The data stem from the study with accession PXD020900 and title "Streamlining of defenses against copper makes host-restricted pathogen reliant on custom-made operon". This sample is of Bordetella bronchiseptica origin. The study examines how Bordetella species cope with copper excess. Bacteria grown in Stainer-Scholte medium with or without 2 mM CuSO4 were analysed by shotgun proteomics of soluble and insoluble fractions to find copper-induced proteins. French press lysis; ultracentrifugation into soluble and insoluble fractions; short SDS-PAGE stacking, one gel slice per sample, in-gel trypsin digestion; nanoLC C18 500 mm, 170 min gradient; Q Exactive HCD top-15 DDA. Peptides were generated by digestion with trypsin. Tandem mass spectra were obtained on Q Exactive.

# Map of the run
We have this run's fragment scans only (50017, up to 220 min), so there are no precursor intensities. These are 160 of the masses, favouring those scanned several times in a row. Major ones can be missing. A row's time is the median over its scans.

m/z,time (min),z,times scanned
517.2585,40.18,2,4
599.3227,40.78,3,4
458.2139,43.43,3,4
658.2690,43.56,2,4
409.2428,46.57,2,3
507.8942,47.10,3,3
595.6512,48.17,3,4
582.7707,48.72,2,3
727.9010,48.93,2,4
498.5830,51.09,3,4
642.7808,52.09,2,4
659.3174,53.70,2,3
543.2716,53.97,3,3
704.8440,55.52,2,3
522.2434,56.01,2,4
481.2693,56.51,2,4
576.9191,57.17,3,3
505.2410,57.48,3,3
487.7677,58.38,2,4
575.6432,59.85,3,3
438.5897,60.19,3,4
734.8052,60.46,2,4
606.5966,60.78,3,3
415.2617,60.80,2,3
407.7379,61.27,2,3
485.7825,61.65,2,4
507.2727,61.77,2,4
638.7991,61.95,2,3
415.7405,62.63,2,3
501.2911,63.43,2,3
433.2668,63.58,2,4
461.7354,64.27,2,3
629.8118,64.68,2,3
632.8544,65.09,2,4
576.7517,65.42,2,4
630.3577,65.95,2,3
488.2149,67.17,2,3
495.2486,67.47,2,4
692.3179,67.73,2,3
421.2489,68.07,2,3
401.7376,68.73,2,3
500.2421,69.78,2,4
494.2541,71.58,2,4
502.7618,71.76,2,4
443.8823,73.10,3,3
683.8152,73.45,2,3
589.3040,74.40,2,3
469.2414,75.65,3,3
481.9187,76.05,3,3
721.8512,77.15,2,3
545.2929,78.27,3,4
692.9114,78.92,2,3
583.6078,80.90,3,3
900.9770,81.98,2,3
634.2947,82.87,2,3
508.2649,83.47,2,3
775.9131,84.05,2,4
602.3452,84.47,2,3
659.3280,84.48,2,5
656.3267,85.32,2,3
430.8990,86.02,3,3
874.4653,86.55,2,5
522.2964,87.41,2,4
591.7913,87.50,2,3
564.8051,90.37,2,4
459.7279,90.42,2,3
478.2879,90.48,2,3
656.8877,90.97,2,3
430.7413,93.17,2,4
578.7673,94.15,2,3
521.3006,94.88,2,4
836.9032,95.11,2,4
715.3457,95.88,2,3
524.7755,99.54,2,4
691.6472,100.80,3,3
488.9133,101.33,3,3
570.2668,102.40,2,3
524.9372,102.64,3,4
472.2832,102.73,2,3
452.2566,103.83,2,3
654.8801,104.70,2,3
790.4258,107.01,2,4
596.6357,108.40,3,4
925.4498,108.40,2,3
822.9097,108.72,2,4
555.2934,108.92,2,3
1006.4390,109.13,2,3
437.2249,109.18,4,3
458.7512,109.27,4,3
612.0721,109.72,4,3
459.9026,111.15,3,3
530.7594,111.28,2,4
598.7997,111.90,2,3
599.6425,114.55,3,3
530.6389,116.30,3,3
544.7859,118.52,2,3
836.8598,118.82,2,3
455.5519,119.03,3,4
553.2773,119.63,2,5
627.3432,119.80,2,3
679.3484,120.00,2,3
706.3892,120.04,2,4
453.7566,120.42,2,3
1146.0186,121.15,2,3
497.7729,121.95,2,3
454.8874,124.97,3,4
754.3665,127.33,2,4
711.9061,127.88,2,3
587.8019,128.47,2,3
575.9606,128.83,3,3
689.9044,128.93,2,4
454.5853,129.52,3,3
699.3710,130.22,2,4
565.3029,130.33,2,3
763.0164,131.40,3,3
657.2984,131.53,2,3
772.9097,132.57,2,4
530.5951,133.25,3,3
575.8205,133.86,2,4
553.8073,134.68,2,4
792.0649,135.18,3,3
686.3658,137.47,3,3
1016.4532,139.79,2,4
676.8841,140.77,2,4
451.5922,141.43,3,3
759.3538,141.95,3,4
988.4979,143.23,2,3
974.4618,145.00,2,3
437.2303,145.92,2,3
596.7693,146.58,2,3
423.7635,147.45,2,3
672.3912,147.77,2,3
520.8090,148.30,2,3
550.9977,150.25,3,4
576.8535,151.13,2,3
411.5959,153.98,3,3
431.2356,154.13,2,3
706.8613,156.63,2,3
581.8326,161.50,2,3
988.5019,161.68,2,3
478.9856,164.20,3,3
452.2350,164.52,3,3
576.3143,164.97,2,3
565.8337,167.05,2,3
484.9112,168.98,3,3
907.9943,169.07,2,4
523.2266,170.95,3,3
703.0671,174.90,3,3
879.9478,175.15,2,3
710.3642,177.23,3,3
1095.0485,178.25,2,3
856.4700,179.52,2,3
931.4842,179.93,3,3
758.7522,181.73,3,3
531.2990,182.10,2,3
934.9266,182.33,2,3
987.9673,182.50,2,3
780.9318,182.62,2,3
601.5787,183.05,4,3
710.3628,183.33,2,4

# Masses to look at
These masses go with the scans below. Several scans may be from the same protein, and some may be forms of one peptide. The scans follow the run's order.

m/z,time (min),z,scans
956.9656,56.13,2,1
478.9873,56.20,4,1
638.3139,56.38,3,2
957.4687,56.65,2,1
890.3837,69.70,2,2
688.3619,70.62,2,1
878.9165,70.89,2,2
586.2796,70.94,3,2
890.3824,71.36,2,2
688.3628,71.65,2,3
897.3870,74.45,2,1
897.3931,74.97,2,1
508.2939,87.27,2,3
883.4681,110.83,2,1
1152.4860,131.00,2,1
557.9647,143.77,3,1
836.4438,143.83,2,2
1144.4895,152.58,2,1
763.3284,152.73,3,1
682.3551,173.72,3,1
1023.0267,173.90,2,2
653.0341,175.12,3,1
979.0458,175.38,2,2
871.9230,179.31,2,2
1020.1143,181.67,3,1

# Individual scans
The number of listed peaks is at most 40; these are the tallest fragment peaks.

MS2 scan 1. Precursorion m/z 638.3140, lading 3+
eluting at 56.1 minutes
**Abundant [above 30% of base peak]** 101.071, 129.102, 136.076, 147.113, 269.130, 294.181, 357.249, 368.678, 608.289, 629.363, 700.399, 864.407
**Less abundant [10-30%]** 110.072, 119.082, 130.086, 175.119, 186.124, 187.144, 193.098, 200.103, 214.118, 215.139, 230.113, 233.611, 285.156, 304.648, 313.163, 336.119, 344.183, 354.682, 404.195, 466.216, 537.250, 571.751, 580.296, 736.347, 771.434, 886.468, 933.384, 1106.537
Best candidate: RGHDAAQAGYDAAGSQPLK (0.99)
From: Glutamyl-tRNA(Gln) amidotransferase subunit A (gatA, Q7WEV1)
Assigned peaks: 136.076 = imm(Y), 357.249 = y3, 608.289 = b6, 101.071 = imm(Q), 368.678 = b7 2+, 269.130 = b5 2+, 129.102 = y1-H2O, 864.407 = b9, 629.363 = y6, 147.113 = y1, 700.399 = y7, 886.468 = y9, 466.216 = b4, 736.347 = b7, 771.434 = y8, 537.250 = b5, 233.611 = b4 2+, 110.072 = imm(H), 404.195 = b8 2+, 580.296 = y12-H2O 2+, 130.086 = y1-NH3, 571.751 = b11 2+, 304.648 = b6 2+, 1106.537 = y11, 336.119 = internal GYD, 200.103 = internal AQ

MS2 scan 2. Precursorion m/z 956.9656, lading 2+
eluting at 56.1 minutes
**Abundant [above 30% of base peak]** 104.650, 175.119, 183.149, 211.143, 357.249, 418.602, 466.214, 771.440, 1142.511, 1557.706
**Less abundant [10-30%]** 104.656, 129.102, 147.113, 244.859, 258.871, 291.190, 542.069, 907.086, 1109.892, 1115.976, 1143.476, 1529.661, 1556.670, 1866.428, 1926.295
Same neutral mass as scan 1, in a different charge state and at about the same time. Shared peaks include scan 1's b4, y1, y3 and y8.
Best candidate: RGHDAAQAGYDAAGSQPLK (0.60)
From: Glutamyl-tRNA(Gln) amidotransferase subunit A (gatA, Q7WEV1), if the peptide is right
Assigned peaks: 357.249 = y3, 466.214 = b4, 1142.511 = b11, 771.440 = y8, 1556.670 = b16, 147.113 = y1, 129.102 = y1-H2O

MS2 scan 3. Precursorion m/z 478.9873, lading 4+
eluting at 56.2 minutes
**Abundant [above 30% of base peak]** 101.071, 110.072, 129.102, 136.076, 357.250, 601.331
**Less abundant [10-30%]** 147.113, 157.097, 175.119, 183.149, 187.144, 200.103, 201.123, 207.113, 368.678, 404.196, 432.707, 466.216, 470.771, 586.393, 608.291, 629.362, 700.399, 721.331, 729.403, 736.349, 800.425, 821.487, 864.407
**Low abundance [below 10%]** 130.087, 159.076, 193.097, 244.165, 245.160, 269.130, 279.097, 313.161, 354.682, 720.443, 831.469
Same neutral mass as scan 1, in a different charge state and at about the same time. Recurring here: that scan's b7, b7 2+, b8 2+, b9, y1, y3, y6 and y7.
Best candidate: RGHDAAQAGYDAAGSQPLK (0.99)
From: Glutamyl-tRNA(Gln) amidotransferase subunit A (gatA, Q7WEV1)
Assigned peaks: 136.076 = imm(Y), 129.102 = y1-H2O, 110.072 = imm(H), 357.250 = y3, 101.071 = imm(Q), 629.362 = y6, 368.678 = b7 2+, 608.291 = b6, 200.103 = internal AQ, 147.113 = y1, 432.707 = b9 2+, 700.399 = y7, 864.407 = b9, 736.349 = b7, 404.196 = b8 2+, 466.216 = b4, 269.130 = b5 2+, 130.087 = y1-NH3, 279.097 = internal YD

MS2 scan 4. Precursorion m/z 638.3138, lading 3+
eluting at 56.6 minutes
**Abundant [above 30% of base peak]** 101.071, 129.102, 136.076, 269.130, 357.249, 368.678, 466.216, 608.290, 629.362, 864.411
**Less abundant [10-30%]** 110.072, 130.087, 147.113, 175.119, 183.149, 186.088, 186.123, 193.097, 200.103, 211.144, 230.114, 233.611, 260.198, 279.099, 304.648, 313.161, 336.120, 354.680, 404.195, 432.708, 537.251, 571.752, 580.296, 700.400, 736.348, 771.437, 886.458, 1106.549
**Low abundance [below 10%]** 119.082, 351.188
The same neutral mass as scan 3, at another charge and at about the same time. Shared peaks include scan 3's b7 2+, b8 2+, b9, b9 2+, y1, y3, y6 and y7.
Best candidate: RGHDAAQAGYDAAGSQPLK (0.99)
From: Glutamyl-tRNA(Gln) amidotransferase subunit A (gatA, Q7WEV1)
Assigned peaks: 136.076 = imm(Y), 357.249 = y3, 608.290 = b6, 101.071 = imm(Q), 368.678 = b7 2+, 269.130 = b5 2+, 629.362 = y6, 864.411 = b9, 129.102 = y1-H2O, 466.216 = b4, 147.113 = y1, 736.348 = b7, 886.458 = y9, 700.400 = y7, 771.437 = y8, 233.611 = b4 2+, 537.251 = b5, 110.072 = imm(H), 580.296 = y12-H2O 2+, 404.195 = b8 2+, 571.752 = b11 2+, 432.708 = b9 2+, 1106.549 = y11, 304.648 = b6 2+, 279.099 = internal YD, 130.087 = y1-NH3, 183.149 = internal PL-CO, 211.144 = internal PL, 200.103 = internal AQ, 260.198 = y2, 336.120 = internal GYD, 351.188 = b3

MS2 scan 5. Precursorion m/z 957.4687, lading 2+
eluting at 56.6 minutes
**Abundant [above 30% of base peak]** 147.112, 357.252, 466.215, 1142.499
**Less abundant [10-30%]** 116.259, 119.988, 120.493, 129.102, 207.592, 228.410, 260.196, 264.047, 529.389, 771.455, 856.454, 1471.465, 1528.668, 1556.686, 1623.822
Best candidate: RGHDAAQAGYDAAGSQPLK as its M+1 isotope (0.90)
From: Glutamyl-tRNA(Gln) amidotransferase subunit A (gatA, Q7WEV1)
Assigned peaks: 357.252 = y3, 466.215 = b4, 1142.499 = b11, 147.112 = y1, 129.102 = y1-H2O, 1556.686 = b16, 260.196 = y2

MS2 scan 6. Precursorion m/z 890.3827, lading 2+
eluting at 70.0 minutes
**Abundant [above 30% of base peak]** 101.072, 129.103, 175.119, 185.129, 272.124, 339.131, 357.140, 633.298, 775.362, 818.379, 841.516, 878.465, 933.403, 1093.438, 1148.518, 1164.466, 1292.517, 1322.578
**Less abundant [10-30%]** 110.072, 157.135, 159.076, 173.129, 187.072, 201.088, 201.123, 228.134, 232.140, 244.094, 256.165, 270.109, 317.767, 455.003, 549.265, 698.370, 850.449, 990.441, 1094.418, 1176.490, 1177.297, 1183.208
Best candidate: DATSLQAC(+57.02)DGQANESGR (0.99)
From: Glutamyl-tRNA(Gln) amidotransferase subunit A (gatA, Q7WEV1)
Assigned peaks: 818.379 = y8, 175.119 = y1, 933.403 = y9, 1164.466 = y11, 1093.438 = y10, 357.140 = b4-H2O, 1292.517 = y12, 633.298 = y6, 101.072 = imm(Q), 232.140 = y2, 159.076 = a2, 187.072 = b2, 173.129 = internal SL-CO, 244.094 = internal NE, 270.109 = b3-H2O, 201.123 = internal SL

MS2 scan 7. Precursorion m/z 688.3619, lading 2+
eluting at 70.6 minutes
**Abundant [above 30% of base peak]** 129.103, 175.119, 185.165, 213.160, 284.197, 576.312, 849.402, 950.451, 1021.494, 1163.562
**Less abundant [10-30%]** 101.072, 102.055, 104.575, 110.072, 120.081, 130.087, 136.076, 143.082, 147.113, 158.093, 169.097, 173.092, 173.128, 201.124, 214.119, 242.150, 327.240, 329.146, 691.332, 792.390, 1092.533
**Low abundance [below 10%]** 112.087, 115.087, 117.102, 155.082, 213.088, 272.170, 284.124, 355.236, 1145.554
Best candidate: LVAAATGTDTGGSVR (0.99)
From: Glutamyl-tRNA(Gln) amidotransferase subunit A (gatA, Q7WEV1)
Assigned peaks: 185.165 = a2, 213.160 = b2, 175.119 = y1, 284.197 = b3, 950.451 = y10, 849.402 = y9, 1163.562 = y13, 576.312 = y6, 1021.494 = y11, 1092.533 = y12, 143.082 = internal AA, 214.119 = internal AAA, 691.332 = y7, 158.093 = y1-NH3, 173.092 = internal AT, 242.150 = internal VAA, 792.390 = y8, 327.240 = a4, 115.087 = internal AA-CO, 112.087 = imm(R-NH3), 355.236 = b4, 155.082 = internal AT-H2O, 1145.554 = y13-H2O

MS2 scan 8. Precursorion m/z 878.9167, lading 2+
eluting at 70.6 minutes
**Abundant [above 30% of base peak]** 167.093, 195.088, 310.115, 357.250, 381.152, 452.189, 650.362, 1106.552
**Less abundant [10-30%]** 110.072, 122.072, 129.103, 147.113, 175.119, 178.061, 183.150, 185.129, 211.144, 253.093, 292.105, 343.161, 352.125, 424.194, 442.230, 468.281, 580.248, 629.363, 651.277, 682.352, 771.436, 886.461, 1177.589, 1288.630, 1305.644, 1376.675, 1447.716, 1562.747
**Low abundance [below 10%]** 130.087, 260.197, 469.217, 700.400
Relative to scan 4, this peptide measures about 156.10 Da lighter. The peaks in common include that scan's y1, y2, y3, y6, y7, y8, y9 and y11. Moved by the same mass: scan 4's b3 to 195.088 (b2 here), b4 to 310.115 (b3 here), b5 to 381.152 (b4 here), b6 to 452.189 (b5 here), b7 to 580.248 (b6 here).
Best candidate: GHDAAQAGYDAAGSQPLK (0.99)
From: Glutamyl-tRNA(Gln) amidotransferase subunit A (gatA, Q7WEV1)
Assigned peaks: 195.088 = b2, 310.115 = b3, 357.250 = y3, 381.152 = b4, 452.189 = b5, 167.093 = a2, 1106.552 = y11, 580.248 = b6, 1177.589 = y12, 110.072 = imm(H), 147.113 = y1, 292.105 = b3-H2O, 771.436 = y8, 629.363 = y6, 183.150 = internal PL-CO, 1376.675 = y14, 1562.747 = y16, 129.103 = y1-H2O, 886.461 = y9, 468.281 = y4-NH3, 424.194 = a5, 1288.630 = y13-NH3, 1305.644 = y13, 211.144 = internal PL, 253.093 = internal HD, 1447.716 = y15, 700.400 = y7, 130.087 = y1-NH3, 260.197 = y2

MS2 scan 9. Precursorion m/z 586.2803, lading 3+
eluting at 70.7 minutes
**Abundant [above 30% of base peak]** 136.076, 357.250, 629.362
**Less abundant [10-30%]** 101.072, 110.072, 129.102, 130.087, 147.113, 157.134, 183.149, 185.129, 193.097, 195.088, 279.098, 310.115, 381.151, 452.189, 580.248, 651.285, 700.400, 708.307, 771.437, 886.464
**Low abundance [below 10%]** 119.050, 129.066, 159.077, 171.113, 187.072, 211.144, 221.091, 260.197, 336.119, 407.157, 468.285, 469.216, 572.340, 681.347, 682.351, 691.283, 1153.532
The same neutral mass as scan 8, at another charge and at about the same time. Recurring here: that scan's b6, y1, y2, y3, y6, y7, y8 and y9.
Best candidate: GHDAAQAGYDAAGSQPLK (0.99)
From: Glutamyl-tRNA(Gln) amidotransferase subunit A (gatA, Q7WEV1)
Assigned peaks: 136.076 = imm(Y), 357.250 = y3, 629.362 = y6, 708.307 = b8, 700.400 = y7, 580.248 = b6, 147.113 = y1, 452.189 = b5, 193.097 = internal GY-CO, 101.072 = imm(Q), 771.437 = y8, 110.072 = imm(H), 129.102 = y1-H2O, 886.464 = y9, 381.151 = b4, 279.098 = internal YD, 195.088 = b2, 310.115 = b3, 183.149 = internal PL-CO, 130.087 = y1-NH3, 651.285 = b7, 336.119 = internal GYD, 129.066 = internal AG, 211.144 = internal PL, 221.091 = internal GY, 159.077 = internal DA-CO, 407.157 = internal AGYD, 187.072 = internal DA, 260.197 = y2, 691.283 = b8-NH3, 468.285 = y4-NH3, 572.340 = y5

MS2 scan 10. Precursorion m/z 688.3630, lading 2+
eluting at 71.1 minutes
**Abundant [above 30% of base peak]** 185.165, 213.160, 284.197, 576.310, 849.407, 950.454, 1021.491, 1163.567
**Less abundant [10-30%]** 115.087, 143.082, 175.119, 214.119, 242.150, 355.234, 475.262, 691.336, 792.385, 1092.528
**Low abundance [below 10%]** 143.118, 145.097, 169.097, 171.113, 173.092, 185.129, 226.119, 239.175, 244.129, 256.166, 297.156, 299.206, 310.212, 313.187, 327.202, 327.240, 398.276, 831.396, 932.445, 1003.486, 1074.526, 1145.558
The same precursor as scan 7. The peaks in common include scan 7's y6, y7, y8, y9, y10, y11, y12 and y13.
Best candidate: LVAAATGTDTGGSVR (0.99)
From: Glutamyl-tRNA(Gln) amidotransferase subunit A (gatA, Q7WEV1)
Assigned peaks: 185.165 = a2, 213.160 = b2, 950.454 = y10, 849.407 = y9, 284.197 = b3, 1021.491 = y11, 1163.567 = y13, 576.310 = y6, 1092.528 = y12, 143.082 = internal AA, 175.119 = y1, 214.119 = internal AAA, 355.234 = b4, 691.336 = y7, 792.385 = y8, 242.150 = internal VAA, 475.262 = y5, 115.087 = internal AA-CO, 171.113 = internal VA, 313.187 = internal VAAA, 327.240 = a4, 1145.558 = y13-H2O, 1003.486 = y11-H2O, 932.445 = y10-H2O, 173.092 = internal AT, 1074.526 = y12-H2O, 831.396 = y9-H2O, 143.118 = internal VA-CO, 244.129 = internal AAT, 145.097 = internal AT-CO, 226.119 = internal AAT-H2O

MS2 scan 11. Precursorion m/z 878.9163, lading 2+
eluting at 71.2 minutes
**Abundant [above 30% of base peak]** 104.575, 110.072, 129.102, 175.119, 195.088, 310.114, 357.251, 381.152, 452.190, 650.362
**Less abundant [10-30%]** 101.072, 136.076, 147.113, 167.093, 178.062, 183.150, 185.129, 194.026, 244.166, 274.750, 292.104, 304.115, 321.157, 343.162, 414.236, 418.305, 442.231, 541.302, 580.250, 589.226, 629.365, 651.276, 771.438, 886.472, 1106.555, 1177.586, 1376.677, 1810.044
The same precursor as scan 8. Recurring here: that scan's y1, y3, y6, y8, y9, y11, y12 and y14.
Best candidate: GHDAAQAGYDAAGSQPLK (0.99)
From: Glutamyl-tRNA(Gln) amidotransferase subunit A (gatA, Q7WEV1)
Assigned peaks: 195.088 = b2, 357.251 = y3, 310.114 = b3, 381.152 = b4, 452.190 = b5, 110.072 = imm(H), 129.102 = y1-H2O, 147.113 = y1, 1177.586 = y12, 580.250 = b6, 1106.555 = y11, 136.076 = imm(Y), 167.093 = a2, 1376.677 = y14, 101.072 = imm(Q), 629.365 = y6, 292.104 = b3-H2O, 771.438 = y8, 886.472 = y9

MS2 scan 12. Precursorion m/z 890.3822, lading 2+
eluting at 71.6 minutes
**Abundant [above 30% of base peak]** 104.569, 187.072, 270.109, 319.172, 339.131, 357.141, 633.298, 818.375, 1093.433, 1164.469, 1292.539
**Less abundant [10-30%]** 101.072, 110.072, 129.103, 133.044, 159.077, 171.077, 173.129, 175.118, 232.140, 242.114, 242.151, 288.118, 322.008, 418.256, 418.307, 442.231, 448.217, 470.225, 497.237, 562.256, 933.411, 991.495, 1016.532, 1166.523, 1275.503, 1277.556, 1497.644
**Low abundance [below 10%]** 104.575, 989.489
Same precursor as scan 6, but 2 min later. Shared peaks include scan 6's y1, y2, y6, y8, y9, y10, y11 and y12.
Best candidate: DATSLQAC(+57.02)DGQANESGR (0.99)
From: Glutamyl-tRNA(Gln) amidotransferase subunit A (gatA, Q7WEV1)
Assigned peaks: 1164.469 = y11, 818.375 = y8, 357.141 = b4-H2O, 1093.433 = y10, 1292.539 = y12, 187.072 = b2, 270.109 = b3-H2O, 319.172 = y3, 633.298 = y6, 175.118 = y1, 288.118 = b3, 159.077 = a2, 232.140 = y2, 470.225 = b5-H2O, 1275.503 = y12-NH3, 933.411 = y9, 448.217 = y4, 562.256 = y5, 101.072 = imm(Q), 242.151 = internal LQ, 133.044 = imm(C(cam))

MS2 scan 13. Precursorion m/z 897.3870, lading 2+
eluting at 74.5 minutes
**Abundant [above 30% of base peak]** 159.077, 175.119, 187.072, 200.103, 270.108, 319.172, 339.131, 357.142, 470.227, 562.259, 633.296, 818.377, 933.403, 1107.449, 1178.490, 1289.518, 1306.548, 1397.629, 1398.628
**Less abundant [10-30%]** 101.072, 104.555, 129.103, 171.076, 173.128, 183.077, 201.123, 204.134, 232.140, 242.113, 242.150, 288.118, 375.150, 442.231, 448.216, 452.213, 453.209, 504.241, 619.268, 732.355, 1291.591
Relative to scan 6, this peptide measures about 14.01 Da heavier. The peaks in common include that scan's b2, y1, y2, y6, y8 and y9. Moved by the same mass: that scan's y10 to 1107.449, y11 to 1178.490, y12 to 1306.548.
Best candidate: DATSLQAC(+71.04)DGQANESGR (0.90)
From: Glutamyl-tRNA(Gln) amidotransferase subunit A (gatA, Q7WEV1)
Assigned peaks: 818.377 = y8, 1178.490 = y11, 1107.449 = y10, 357.142 = b4-H2O, 1306.548 = y12, 187.072 = b2, 319.172 = y3, 200.103 = internal QA, 175.119 = y1, 933.403 = y9, 633.296 = y6, 1289.518 = y12-NH3, 270.108 = b3-H2O, 159.077 = a2, 562.259 = y5, 470.227 = b5-H2O, 173.128 = internal SL-CO, 288.118 = b3, 101.072 = imm(Q), 448.216 = y4, 232.140 = y2, 242.150 = internal LQ, 201.123 = internal SL, 375.150 = b4

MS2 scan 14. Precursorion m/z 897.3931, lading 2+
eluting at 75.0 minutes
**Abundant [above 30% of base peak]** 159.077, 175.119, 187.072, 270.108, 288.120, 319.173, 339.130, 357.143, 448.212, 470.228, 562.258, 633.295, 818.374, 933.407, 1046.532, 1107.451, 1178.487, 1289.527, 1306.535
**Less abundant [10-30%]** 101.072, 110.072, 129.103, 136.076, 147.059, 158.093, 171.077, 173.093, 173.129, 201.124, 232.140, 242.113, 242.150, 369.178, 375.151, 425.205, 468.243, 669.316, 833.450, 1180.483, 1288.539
Same precursor as scan 13. Shared peaks include scan 13's y4, y5, y6, y8, y9, y10, y11 and y12.
Best candidate: DATSLQAC(+71.04)DGQANESGR (0.90)
From: Glutamyl-tRNA(Gln) amidotransferase subunit A (gatA, Q7WEV1)
Assigned peaks: 818.374 = y8, 1178.487 = y11, 1107.451 = y10, 187.072 = b2, 357.143 = b4-H2O, 1306.535 = y12, 319.173 = y3, 633.295 = y6, 933.407 = y9, 270.108 = b3-H2O, 159.077 = a2, 470.228 = b5-H2O, 288.120 = b3, 562.258 = y5, 1289.527 = y12-NH3, 448.212 = y4, 175.119 = y1, 101.072 = imm(Q), 173.129 = internal SL-CO, 232.140 = y2, 201.124 = internal SL, 375.151 = b4, 173.093 = internal AT, 242.150 = internal LQ, 1288.539 = y12-H2O, 158.093 = y1-NH3, 669.316 = b7-H2O

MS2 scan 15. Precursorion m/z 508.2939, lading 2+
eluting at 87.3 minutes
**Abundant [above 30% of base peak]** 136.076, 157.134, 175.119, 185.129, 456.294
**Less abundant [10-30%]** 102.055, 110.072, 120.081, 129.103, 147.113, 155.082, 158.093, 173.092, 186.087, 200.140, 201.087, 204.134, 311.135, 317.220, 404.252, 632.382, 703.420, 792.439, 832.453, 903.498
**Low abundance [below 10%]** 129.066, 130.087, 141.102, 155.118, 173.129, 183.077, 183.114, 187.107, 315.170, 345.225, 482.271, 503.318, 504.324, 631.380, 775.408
Best candidate: LAEAGAVSLGK (0.99)
From: Glutamyl-tRNA(Gln) amidotransferase subunit A (gatA, Q7WEV1)
Assigned peaks: 157.134 = a2, 185.129 = b2, 204.134 = y2, 129.103 = y1-H2O, 404.252 = y4, 102.055 = imm(E), 147.113 = y1, 317.220 = y3, 631.380 = y7, 187.107 = y2-NH3, 503.318 = y5, 130.087 = y1-NH3

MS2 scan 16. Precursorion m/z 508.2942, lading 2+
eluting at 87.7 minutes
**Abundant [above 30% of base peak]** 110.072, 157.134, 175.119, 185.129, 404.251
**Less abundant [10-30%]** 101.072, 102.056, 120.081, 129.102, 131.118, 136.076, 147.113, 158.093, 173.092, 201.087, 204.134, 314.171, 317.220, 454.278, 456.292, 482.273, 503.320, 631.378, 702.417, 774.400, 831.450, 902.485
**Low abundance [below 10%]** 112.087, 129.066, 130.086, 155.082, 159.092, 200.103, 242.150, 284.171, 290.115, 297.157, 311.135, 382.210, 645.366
Same precursor as scan 15 and at about the same time. The peaks in common include scan 15's b2, y1, y2, y3, y4, y5 and y7.
Best candidate: LAEAGAVSLGK (0.99)
From: Glutamyl-tRNA(Gln) amidotransferase subunit A (gatA, Q7WEV1)
Assigned peaks: 157.134 = a2, 185.129 = b2, 404.251 = y4, 204.134 = y2, 831.450 = y9, 129.102 = y1-H2O, 102.056 = imm(E), 702.417 = y8, 631.378 = y7, 201.087 = internal AE, 317.220 = y3, 902.485 = y10, 503.320 = y5, 173.092 = internal AE-CO, 147.113 = y1, 101.072 = internal AG-CO, 314.171 = b3, 130.086 = y1-NH3, 200.103 = internal AGA, 129.066 = internal AG

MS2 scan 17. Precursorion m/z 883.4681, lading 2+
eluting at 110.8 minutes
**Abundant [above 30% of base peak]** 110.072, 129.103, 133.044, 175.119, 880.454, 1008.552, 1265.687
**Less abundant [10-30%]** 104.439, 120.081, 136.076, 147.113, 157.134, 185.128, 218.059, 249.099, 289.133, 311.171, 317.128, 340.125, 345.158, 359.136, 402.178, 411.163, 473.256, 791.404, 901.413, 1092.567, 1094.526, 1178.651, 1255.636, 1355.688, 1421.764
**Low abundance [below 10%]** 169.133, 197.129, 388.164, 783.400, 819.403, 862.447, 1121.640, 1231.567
Best candidate: ALC(+57.02)GVSGIKPTYGTVSR (0.99)
From: Glutamyl-tRNA(Gln) amidotransferase subunit A (gatA, Q7WEV1)
Assigned peaks: 880.454 = y8, 1265.687 = y12, 133.044 = imm(C(cam)), 175.119 = y1, 1008.552 = y9, 1178.651 = y11, 402.178 = b4, 157.134 = a2, 218.059 = internal C(+57.02)G, 317.128 = internal C(+57.02)GV, 345.158 = b3, 791.404 = y15 2+, 185.128 = b2, 1421.764 = y14, 136.076 = imm(Y), 783.400 = y7, 1121.640 = y10, 862.447 = y8-H2O

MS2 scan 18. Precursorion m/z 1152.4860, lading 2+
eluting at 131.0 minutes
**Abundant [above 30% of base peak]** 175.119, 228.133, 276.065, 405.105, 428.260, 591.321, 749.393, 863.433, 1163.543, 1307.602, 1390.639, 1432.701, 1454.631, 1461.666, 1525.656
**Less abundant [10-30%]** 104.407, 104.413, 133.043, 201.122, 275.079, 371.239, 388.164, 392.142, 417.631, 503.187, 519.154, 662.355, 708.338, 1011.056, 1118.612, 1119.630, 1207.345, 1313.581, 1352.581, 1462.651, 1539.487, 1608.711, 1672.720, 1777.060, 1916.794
Best candidate: LNC(+57.02)DEFAM(+15.99)GSGNENSAYGPVR (0.99)
From: Glutamyl-tRNA(Gln) amidotransferase subunit A (gatA, Q7WEV1)
Assigned peaks: 1307.602 = y13, 428.260 = y4, 175.119 = y1, 591.321 = y5, 1163.543 = y11, 405.105 = internal C(+57.02)DE, 1454.631 = y14, 1461.666 = y15-CH4SO, 863.433 = y8, 1525.656 = y15, 749.393 = y7, 228.133 = b2, 276.065 = internal C(+57.02)D, 133.043 = imm(C(cam)), 662.355 = y6, 275.079 = internal NC(+57.02), 1672.720 = y16, 388.164 = b3, 371.239 = y3, 503.187 = b4, 392.142 = internal DEF, 1916.794 = y18

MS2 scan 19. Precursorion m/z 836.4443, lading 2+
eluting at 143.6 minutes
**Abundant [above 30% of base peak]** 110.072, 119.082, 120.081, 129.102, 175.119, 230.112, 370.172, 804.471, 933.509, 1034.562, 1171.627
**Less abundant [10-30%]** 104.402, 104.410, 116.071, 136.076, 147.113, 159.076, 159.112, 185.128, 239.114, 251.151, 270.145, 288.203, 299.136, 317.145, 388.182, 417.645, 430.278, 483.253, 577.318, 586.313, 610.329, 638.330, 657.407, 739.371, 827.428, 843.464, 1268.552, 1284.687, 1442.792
Best candidate: TQSALHTEFGGIAALR (0.99)
From: Glutamyl-tRNA(Gln) amidotransferase subunit A (gatA, Q7WEV1)
Assigned peaks: 110.072 = imm(H), 1034.562 = y10, 1171.627 = y11, 175.119 = y1, 230.112 = b2, 370.172 = b4-H2O, 120.081 = imm(F), 804.471 = y8, 933.509 = y9, 657.407 = y7, 388.182 = b4, 299.136 = b3-H2O, 317.145 = b3, 251.151 = internal LH, 239.114 = internal HT, 739.371 = b7, 638.330 = b6, 1284.687 = y12, 430.278 = y4, 1442.792 = y14, 586.313 = y11 2+, 577.318 = y11-H2O 2+, 610.329 = a6, 483.253 = b5-H2O, 288.203 = y2, 159.076 = internal SA, 827.428 = p-H2O 2+, 185.128 = internal AL

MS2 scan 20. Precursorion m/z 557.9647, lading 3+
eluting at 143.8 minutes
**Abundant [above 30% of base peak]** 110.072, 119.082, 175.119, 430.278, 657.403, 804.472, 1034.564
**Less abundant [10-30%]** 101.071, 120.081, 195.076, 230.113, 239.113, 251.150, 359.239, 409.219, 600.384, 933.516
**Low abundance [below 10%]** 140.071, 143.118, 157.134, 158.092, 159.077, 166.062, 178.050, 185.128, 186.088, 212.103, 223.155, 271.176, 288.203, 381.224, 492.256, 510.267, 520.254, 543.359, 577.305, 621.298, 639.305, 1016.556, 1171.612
The same neutral mass as scan 19, at another charge and at about the same time. Shared peaks include scan 19's y1, y2, y4, y7, y8, y9, y10 and y11.
Best candidate: TQSALHTEFGGIAALR (0.99)
From: Glutamyl-tRNA(Gln) amidotransferase subunit A (gatA, Q7WEV1)
Assigned peaks: 110.072 = imm(H), 1034.564 = y10, 804.472 = y8, 430.278 = y4, 657.403 = y7, 175.119 = y1, 230.113 = b2, 120.081 = imm(F), 933.516 = y9, 359.239 = y3, 600.384 = y6, 239.113 = internal HT, 251.150 = internal LH, 409.219 = internal SALH, 101.071 = imm(Q), 158.092 = y1-NH3, 159.077 = internal SA, 288.203 = y2, 577.305 = y11-H2O 2+, 1171.612 = y11, 543.359 = y5, 271.176 = y2-NH3, 621.298 = b6-NH3, 157.134 = internal AL-CO, 212.103 = b2-H2O, 223.155 = internal LH-CO, 185.128 = internal AL, 1016.556 = y10-H2O

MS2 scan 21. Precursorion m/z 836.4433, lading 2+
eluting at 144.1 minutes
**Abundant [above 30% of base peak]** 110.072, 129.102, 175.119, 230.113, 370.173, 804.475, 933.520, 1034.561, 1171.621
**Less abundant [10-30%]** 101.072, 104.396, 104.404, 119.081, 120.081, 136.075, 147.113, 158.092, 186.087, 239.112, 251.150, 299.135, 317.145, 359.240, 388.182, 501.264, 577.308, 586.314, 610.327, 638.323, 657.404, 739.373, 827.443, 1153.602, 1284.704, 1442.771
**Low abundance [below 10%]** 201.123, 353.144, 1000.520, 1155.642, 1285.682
Same neutral mass as scan 20, in a different charge state and at about the same time. The peaks in common include that scan's b2, y1, y3, y7, y8, y9, y10 and y11.
Best candidate: TQSALHTEFGGIAALR (0.99)
From: Glutamyl-tRNA(Gln) amidotransferase subunit A (gatA, Q7WEV1)
Assigned peaks: 1034.561 = y10, 1171.621 = y11, 110.072 = imm(H), 230.113 = b2, 175.119 = y1, 804.475 = y8, 933.520 = y9, 370.173 = b4-H2O, 120.081 = imm(F), 299.135 = b3-H2O, 388.182 = b4, 317.145 = b3, 1284.704 = y12, 1442.771 = y14, 657.404 = y7, 577.308 = y11-H2O 2+, 827.443 = p-H2O 2+, 638.323 = b6, 239.112 = internal HT, 586.314 = y11 2+, 251.150 = internal LH, 158.092 = y1-NH3, 610.327 = a6, 1153.602 = y11-H2O, 739.373 = b7, 101.072 = imm(Q), 501.264 = b5, 359.240 = y3

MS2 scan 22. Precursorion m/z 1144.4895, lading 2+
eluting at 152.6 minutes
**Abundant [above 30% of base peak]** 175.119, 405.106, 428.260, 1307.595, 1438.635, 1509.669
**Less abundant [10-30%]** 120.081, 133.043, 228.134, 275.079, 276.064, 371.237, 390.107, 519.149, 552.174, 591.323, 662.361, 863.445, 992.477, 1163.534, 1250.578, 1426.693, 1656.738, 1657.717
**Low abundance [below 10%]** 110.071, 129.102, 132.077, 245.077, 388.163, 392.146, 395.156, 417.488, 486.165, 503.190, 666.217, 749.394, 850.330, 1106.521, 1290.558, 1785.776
Compared with scan 18, the neutral mass is about 15.99 Da lighter. The peaks in common include scan 18's y1, y3, y4, y5, y6, y7, y11 and y13. Shifted by that mass: that scan's y14 to 1438.635, y15 to 1509.669, y16 to 1656.738.
Best candidate: LNC(+57.02)DEFAMGSGNENSAYGPVR (0.99)
From: Glutamyl-tRNA(Gln) amidotransferase subunit A (gatA, Q7WEV1)
Assigned peaks: 1307.595 = y13, 1438.635 = y14, 1509.669 = y15, 428.260 = y4, 175.119 = y1, 405.106 = internal C(+57.02)DE, 1163.534 = y11, 228.134 = b2, 1250.578 = y12, 1656.738 = y16, 276.064 = internal C(+57.02)D, 591.323 = y5, 133.043 = imm(C(cam)), 275.079 = internal NC(+57.02), 371.237 = y3, 519.149 = internal NC(+57.02)DE, 662.361 = y6, 390.107 = internal NC(+57.02)D, 120.081 = imm(F), 992.477 = y9, 552.174 = internal C(+57.02)DEF, 392.146 = internal DEF, 1106.521 = y10, 503.190 = b4, 749.394 = y7, 850.330 = b7, 1785.776 = y17, 388.163 = b3, 245.077 = internal DE, 1290.558 = y13-NH3, 486.165 = b4-NH3

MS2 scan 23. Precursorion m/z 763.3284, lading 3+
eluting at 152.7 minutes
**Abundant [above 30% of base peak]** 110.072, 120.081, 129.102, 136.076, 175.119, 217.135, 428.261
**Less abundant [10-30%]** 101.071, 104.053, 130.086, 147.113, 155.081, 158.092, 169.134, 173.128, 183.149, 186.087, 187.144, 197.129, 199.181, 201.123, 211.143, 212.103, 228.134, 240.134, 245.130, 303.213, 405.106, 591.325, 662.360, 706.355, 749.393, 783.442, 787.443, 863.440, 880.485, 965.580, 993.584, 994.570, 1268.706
Same neutral mass as scan 22, at another charge and at about the same time. The peaks in common include scan 22's b2, y1, y4, y5, y6 and y7.
Best candidate: LNC(+57.02)DEFAMGSGNENSAYGPVR (0.90)
From: Glutamyl-tRNA(Gln) amidotransferase subunit A (gatA, Q7WEV1)
Assigned peaks: 120.081 = imm(F), 175.119 = y1, 136.076 = imm(Y), 428.261 = y4, 591.325 = y5, 104.053 = imm(M), 749.393 = y7, 863.440 = y8, 662.360 = y6, 228.134 = b2, 158.092 = y1-NH3, 405.106 = internal C(+57.02)DE

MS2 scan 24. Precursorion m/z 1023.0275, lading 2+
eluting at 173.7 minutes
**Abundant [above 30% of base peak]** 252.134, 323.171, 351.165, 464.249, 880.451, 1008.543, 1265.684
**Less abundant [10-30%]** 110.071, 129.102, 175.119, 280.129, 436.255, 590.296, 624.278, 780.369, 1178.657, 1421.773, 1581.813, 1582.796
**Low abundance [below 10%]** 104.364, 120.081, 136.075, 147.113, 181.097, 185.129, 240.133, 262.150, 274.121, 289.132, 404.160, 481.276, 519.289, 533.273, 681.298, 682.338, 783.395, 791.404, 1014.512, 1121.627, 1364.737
Against scan 17, this peptide measures about 279.12 Da heavier. Shared peaks include that scan's y7, y8, y9, y10, y11, y12, y14 and y15 2+. Moved by the same mass: that scan's b2 to 464.249 (b5 here), b3 to 624.278 (b6 here), b4 to 681.298 (b7 here).
Best candidate: (-17.03)-QPAALC(+57.02)GVSGIKPTYGTVSR (0.99)
From: Glutamyl-tRNA(Gln) amidotransferase subunit A (gatA, Q7WEV1)
Assigned peaks: 880.451 = y8, 351.165 = b4, 464.249 = b5, 1265.684 = y12, 1008.543 = y9, 323.171 = a4, 252.134 = a3, 1421.773 = y14, 1581.813 = y15, 175.119 = y1, 1178.657 = y11, 436.255 = a5, 280.129 = b3, 780.369 = b8, 624.278 = b6, 681.298 = b7, 262.150 = y2, 519.289 = y5, 791.404 = y15 2+, 1364.737 = y13, 1121.627 = y10, 136.075 = imm(Y), 181.097 = a2, 783.395 = y7, 1014.512 = p-NH3 2+, 404.160 = internal C(+57.02)GVS, 185.129 = internal AL, 240.133 = internal PAA, 274.121 = internal LC(+57.02)

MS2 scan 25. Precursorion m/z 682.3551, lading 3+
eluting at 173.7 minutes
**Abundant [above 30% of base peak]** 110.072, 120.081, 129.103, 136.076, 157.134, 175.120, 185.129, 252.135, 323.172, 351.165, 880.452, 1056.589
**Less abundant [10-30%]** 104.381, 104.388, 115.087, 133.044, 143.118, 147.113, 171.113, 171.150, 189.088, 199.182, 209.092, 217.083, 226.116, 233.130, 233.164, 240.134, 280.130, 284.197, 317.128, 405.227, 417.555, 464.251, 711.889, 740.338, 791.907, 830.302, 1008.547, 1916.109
The same neutral mass as scan 24, at another charge and at about the same time. Shared peaks include that scan's b3, b4, b5, y1, y8 and y9.
Best candidate: (-17.03)-QPAALC(+57.02)GVSGIKPTYGTVSR (0.90)
From: Glutamyl-tRNA(Gln) amidotransferase subunit A (gatA, Q7WEV1)
Assigned peaks: 351.165 = b4, 880.452 = y8, 252.135 = a3, 136.076 = imm(Y), 175.120 = y1, 323.172 = a4, 464.251 = b5, 1008.547 = y9, 133.044 = imm(C(cam)), 209.092 = b2, 280.130 = b3, 240.134 = internal PAA, 317.128 = internal C(+57.02)GV

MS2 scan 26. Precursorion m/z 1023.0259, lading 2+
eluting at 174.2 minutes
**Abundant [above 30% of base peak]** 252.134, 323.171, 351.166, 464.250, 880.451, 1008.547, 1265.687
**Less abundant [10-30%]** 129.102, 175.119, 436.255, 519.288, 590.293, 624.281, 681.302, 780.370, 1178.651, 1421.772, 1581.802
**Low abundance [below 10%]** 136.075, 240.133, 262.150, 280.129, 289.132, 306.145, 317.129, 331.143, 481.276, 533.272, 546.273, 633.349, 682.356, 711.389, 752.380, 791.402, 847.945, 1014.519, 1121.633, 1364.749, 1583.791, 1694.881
Same precursor as scan 24. The peaks in common include that scan's y9, y10, y11, y12, y13, y14, y15 and y15 2+.
Best candidate: (-17.03)-QPAALC(+57.02)GVSGIKPTYGTVSR (0.99)
From: Glutamyl-tRNA(Gln) amidotransferase subunit A (gatA, Q7WEV1)
Assigned peaks: 351.166 = b4, 880.451 = y8, 464.250 = b5, 1265.687 = y12, 323.171 = a4, 252.134 = a3, 1008.547 = y9, 1421.772 = y14, 1581.802 = y15, 1178.651 = y11, 436.255 = a5, 681.302 = b7, 624.281 = b6, 175.119 = y1, 780.370 = b8, 519.288 = y5, 280.129 = b3, 1583.791 = b16, 791.402 = y15 2+, 1364.749 = y13, 262.150 = y2, 136.075 = imm(Y), 1121.633 = y10, 317.129 = internal C(+57.02)GV, 682.356 = y6, 1014.519 = p-NH3 2+, 331.143 = internal LC(+57.02)G, 847.945 = y16 2+, 752.380 = a8, 240.133 = internal PAA, 711.389 = y14 2+, 633.349 = y12 2+, 1694.881 = y16

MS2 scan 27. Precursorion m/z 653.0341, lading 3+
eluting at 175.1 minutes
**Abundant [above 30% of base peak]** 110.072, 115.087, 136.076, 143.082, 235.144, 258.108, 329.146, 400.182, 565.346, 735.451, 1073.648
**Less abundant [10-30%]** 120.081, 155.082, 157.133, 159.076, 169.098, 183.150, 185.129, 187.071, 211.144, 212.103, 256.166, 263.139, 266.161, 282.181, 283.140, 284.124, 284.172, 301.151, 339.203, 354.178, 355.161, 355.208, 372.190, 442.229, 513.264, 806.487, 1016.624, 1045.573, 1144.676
Best candidate: AADAALAAGTAGPLAGIPIAHK (0.99)
From: Glutamyl-tRNA(Gln) amidotransferase subunit A (gatA, Q7WEV1)
Assigned peaks: 258.108 = b3, 565.346 = y5, 143.082 = b2, 115.087 = a2, 329.146 = b4, 735.451 = y7, 400.182 = b5, 110.072 = imm(H), 1073.648 = y11, 1016.624 = y10, 284.172 = y2, 806.487 = y8, 183.150 = internal PL-CO, 187.071 = internal AD, 211.144 = internal PL, 355.208 = y3, 256.166 = internal AAL, 185.129 = internal AL, 301.151 = a4, 372.190 = a5, 155.082 = internal GP, 282.181 = internal PLA, 159.076 = internal GT, 266.161 = y2-H2O, 513.264 = b6, 1144.676 = y12, 339.203 = internal AGPL, 157.133 = internal AL-CO

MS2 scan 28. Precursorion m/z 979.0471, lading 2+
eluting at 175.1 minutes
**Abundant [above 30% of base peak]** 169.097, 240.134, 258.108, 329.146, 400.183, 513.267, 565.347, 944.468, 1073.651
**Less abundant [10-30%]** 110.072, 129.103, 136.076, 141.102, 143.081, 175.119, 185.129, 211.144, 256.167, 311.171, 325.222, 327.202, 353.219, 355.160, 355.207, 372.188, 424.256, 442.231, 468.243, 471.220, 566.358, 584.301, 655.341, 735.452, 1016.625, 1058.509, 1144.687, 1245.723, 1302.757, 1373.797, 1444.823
The same neutral mass as scan 27, at another charge and at about the same time. Recurring here: that scan's b5, b6, y3, y5, y7, y10, y11 and y12.
Best candidate: AADAALAAGTAGPLAGIPIAHK (0.99)
From: Glutamyl-tRNA(Gln) amidotransferase subunit A (gatA, Q7WEV1)
Assigned peaks: 565.347 = y5, 400.183 = b5, 329.146 = b4, 258.108 = b3, 513.267 = b6, 1073.651 = y11, 1302.757 = y14, 584.301 = b7, 1373.797 = y15, 110.072 = imm(H), 1444.823 = y16, 256.167 = internal AAL, 129.103 = y1-H2O, 143.081 = b2, 1144.687 = y12, 355.207 = y3, 327.202 = internal AALA, 735.452 = y7, 1016.625 = y10, 372.188 = a5, 1245.723 = y13, 185.129 = internal AL, 655.341 = b8, 211.144 = internal PL

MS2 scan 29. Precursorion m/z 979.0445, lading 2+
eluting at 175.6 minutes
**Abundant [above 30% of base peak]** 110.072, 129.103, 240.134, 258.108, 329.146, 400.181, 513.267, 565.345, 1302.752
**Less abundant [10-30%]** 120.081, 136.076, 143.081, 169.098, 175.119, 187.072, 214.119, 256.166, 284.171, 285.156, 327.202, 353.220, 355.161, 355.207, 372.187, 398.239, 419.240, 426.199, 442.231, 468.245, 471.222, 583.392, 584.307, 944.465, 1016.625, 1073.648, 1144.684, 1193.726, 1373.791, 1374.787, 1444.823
Same precursor as scan 28. Recurring here: that scan's y3, y5, y10, y11, y12, y14, y15 and y16.
Best candidate: AADAALAAGTAGPLAGIPIAHK (0.99)
From: Glutamyl-tRNA(Gln) amidotransferase subunit A (gatA, Q7WEV1)
Assigned peaks: 565.345 = y5, 329.146 = b4, 258.108 = b3, 400.181 = b5, 1302.752 = y14, 110.072 = imm(H), 129.103 = y1-H2O, 513.267 = b6, 1073.648 = y11, 584.307 = b7, 1374.787 = y15 13C, 1373.791 = y15, 256.166 = internal AAL, 1144.684 = y12, 1016.625 = y10, 284.171 = y2, 327.202 = internal AALA, 143.081 = b2, 1444.823 = y16, 355.207 = y3, 372.187 = a5, 187.072 = internal AD, 419.240 = internal PIAH

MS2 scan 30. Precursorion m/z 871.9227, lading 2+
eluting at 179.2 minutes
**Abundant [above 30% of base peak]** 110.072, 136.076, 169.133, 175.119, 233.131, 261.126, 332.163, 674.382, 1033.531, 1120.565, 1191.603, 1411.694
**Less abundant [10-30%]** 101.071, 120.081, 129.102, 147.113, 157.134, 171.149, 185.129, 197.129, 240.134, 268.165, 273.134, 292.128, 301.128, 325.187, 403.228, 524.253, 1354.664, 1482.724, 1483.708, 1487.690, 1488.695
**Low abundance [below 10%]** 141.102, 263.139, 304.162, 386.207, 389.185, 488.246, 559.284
Best candidate: M(+15.99)LAGYASPFDATVVER (0.99)
From: Glutamyl-tRNA(Gln) amidotransferase subunit A (gatA, Q7WEV1)
Assigned peaks: 233.131 = a2, 261.126 = b2, 1033.531 = y9, 1120.565 = y10, 1191.603 = y11, 136.076 = imm(Y), 332.163 = b3, 1411.694 = y13, 674.382 = y6, 175.119 = y1, 197.129 = b2-CH4SO, 1482.724 = y14, 120.081 = imm(F), 268.165 = b3-CH4SO, 1354.664 = y12, 403.228 = y3, 325.187 = b4-CH4SO, 292.128 = internal AGY, 157.134 = internal LA-CO, 185.129 = internal LA, 386.207 = y3-NH3, 304.162 = y2, 559.284 = b6-CH4SO, 389.185 = b4

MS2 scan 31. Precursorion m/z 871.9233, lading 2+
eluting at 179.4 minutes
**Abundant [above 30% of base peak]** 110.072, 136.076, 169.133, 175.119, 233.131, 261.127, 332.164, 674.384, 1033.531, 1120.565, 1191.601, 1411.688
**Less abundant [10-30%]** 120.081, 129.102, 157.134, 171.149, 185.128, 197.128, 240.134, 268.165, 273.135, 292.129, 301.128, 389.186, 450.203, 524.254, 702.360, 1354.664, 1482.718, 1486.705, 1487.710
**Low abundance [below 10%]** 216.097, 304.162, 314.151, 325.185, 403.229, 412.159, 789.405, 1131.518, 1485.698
Same precursor as scan 30 and at about the same time. Shared peaks include that scan's y3, y6, y9, y10, y11, y12, y13 and y14.
Best candidate: M(+15.99)LAGYASPFDATVVER (0.99)
From: Glutamyl-tRNA(Gln) amidotransferase subunit A (gatA, Q7WEV1)
Assigned peaks: 1033.531 = y9, 233.131 = a2, 261.127 = b2, 1191.601 = y11, 1120.565 = y10, 1411.688 = y13, 175.119 = y1, 332.164 = b3, 674.384 = y6, 136.076 = imm(Y), 268.165 = b3-CH4SO, 1482.718 = y14, 197.128 = b2-CH4SO, 120.081 = imm(F), 1354.664 = y12, 157.134 = internal LA-CO, 185.128 = internal LA, 292.129 = internal AGY, 389.186 = b4, 403.229 = y3, 304.162 = y2, 314.151 = b3-H2O, 789.405 = y7, 325.185 = b4-CH4SO

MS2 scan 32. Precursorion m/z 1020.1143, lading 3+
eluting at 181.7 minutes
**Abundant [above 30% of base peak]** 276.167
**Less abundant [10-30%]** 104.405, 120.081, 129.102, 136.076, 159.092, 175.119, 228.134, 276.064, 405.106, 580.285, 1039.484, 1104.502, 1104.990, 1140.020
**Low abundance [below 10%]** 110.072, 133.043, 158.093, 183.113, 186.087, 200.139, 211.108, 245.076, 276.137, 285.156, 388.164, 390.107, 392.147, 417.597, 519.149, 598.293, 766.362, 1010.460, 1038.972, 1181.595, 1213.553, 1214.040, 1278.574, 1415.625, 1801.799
Best candidate: LNC(+57.02)DEFAMGSGNENSAYGPVRNPWDTR as its M+1 isotope (0.90)
From: Glutamyl-tRNA(Gln) amidotransferase subunit A (gatA, Q7WEV1)
Assigned peaks: 276.167 = y2, 175.119 = y1, 1104.502 = y20 2+, 228.134 = b2, 276.064 = internal C(+57.02)D, 159.092 = imm(W), 120.081 = imm(F), 136.076 = imm(Y), 1140.020 = y21 2+, 405.106 = internal C(+57.02)DE, 133.043 = imm(C(cam)), 1010.460 = y18 2+, 390.107 = internal NC(+57.02)D, 1038.972 = y19 2+, 1213.553 = y22 2+, 158.093 = y1-NH3, 388.164 = b3, 200.139 = a2, 1415.625 = y25 2+, 211.108 = b2-NH3, 519.149 = internal NC(+57.02)DE, 392.147 = internal DEF, 245.076 = internal DE

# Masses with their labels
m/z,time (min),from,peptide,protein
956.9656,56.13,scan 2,RGHDAAQAGYDAAGSQPLK (uncertain),"gatA, if the peptide is right"
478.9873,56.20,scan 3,RGHDAAQAGYDAAGSQPLK,gatA
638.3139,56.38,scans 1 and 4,RGHDAAQAGYDAAGSQPLK,gatA
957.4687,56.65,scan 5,RGHDAAQAGYDAAGSQPLK as its M+1 isotope,gatA
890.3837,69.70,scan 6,DATSLQAC(+57.02)DGQANESGR,gatA
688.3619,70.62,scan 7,LVAAATGTDTGGSVR,gatA
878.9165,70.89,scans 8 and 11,GHDAAQAGYDAAGSQPLK,gatA
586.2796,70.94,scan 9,GHDAAQAGYDAAGSQPLK,gatA
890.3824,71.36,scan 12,DATSLQAC(+57.02)DGQANESGR,gatA
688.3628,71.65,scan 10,LVAAATGTDTGGSVR,gatA
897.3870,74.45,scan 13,DATSLQAC(+71.04)DGQANESGR,gatA
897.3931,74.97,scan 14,DATSLQAC(+71.04)DGQANESGR,gatA
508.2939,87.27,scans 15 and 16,LAEAGAVSLGK,gatA
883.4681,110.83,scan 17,ALC(+57.02)GVSGIKPTYGTVSR,gatA
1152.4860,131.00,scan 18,LNC(+57.02)DEFAM(+15.99)GSGNENSAYGPVR,gatA
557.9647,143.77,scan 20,TQSALHTEFGGIAALR,gatA
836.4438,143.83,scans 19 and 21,TQSALHTEFGGIAALR,gatA
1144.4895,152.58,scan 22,LNC(+57.02)DEFAMGSGNENSAYGPVR,gatA
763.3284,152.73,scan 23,LNC(+57.02)DEFAMGSGNENSAYGPVR,gatA
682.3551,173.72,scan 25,(-17.03)-QPAALC(+57.02)GVSGIKPTYGTVSR,gatA
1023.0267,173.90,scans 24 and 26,(-17.03)-QPAALC(+57.02)GVSGIKPTYGTVSR,gatA
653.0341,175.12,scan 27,AADAALAAGTAGPLAGIPIAHK,gatA
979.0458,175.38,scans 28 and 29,AADAALAAGTAGPLAGIPIAHK,gatA
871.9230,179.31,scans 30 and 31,M(+15.99)LAGYASPFDATVVER,gatA
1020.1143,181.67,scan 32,LNC(+57.02)DEFAMGSGNENSAYGPVRNPWDTR as its M+1 isotope,gatA

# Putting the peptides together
- Scans 1, 3, 4, 5, 6, 7, 8, 9, 10, 11, 12, 13, 14, 15, 16, 17, 18, 19, 20, 21, 22, 23, 24, 25, 26, 27, 28, 29, 30, 31 and 32: 12 peptides of Glutamyl-tRNA(Gln) amidotransferase subunit A (gatA, Q7WEV1). These scans cover residues 2-17, 61-82, 98-151, 169-203, 240-256 and 259-277 of its 512 residues. Scan 2 may belong here too.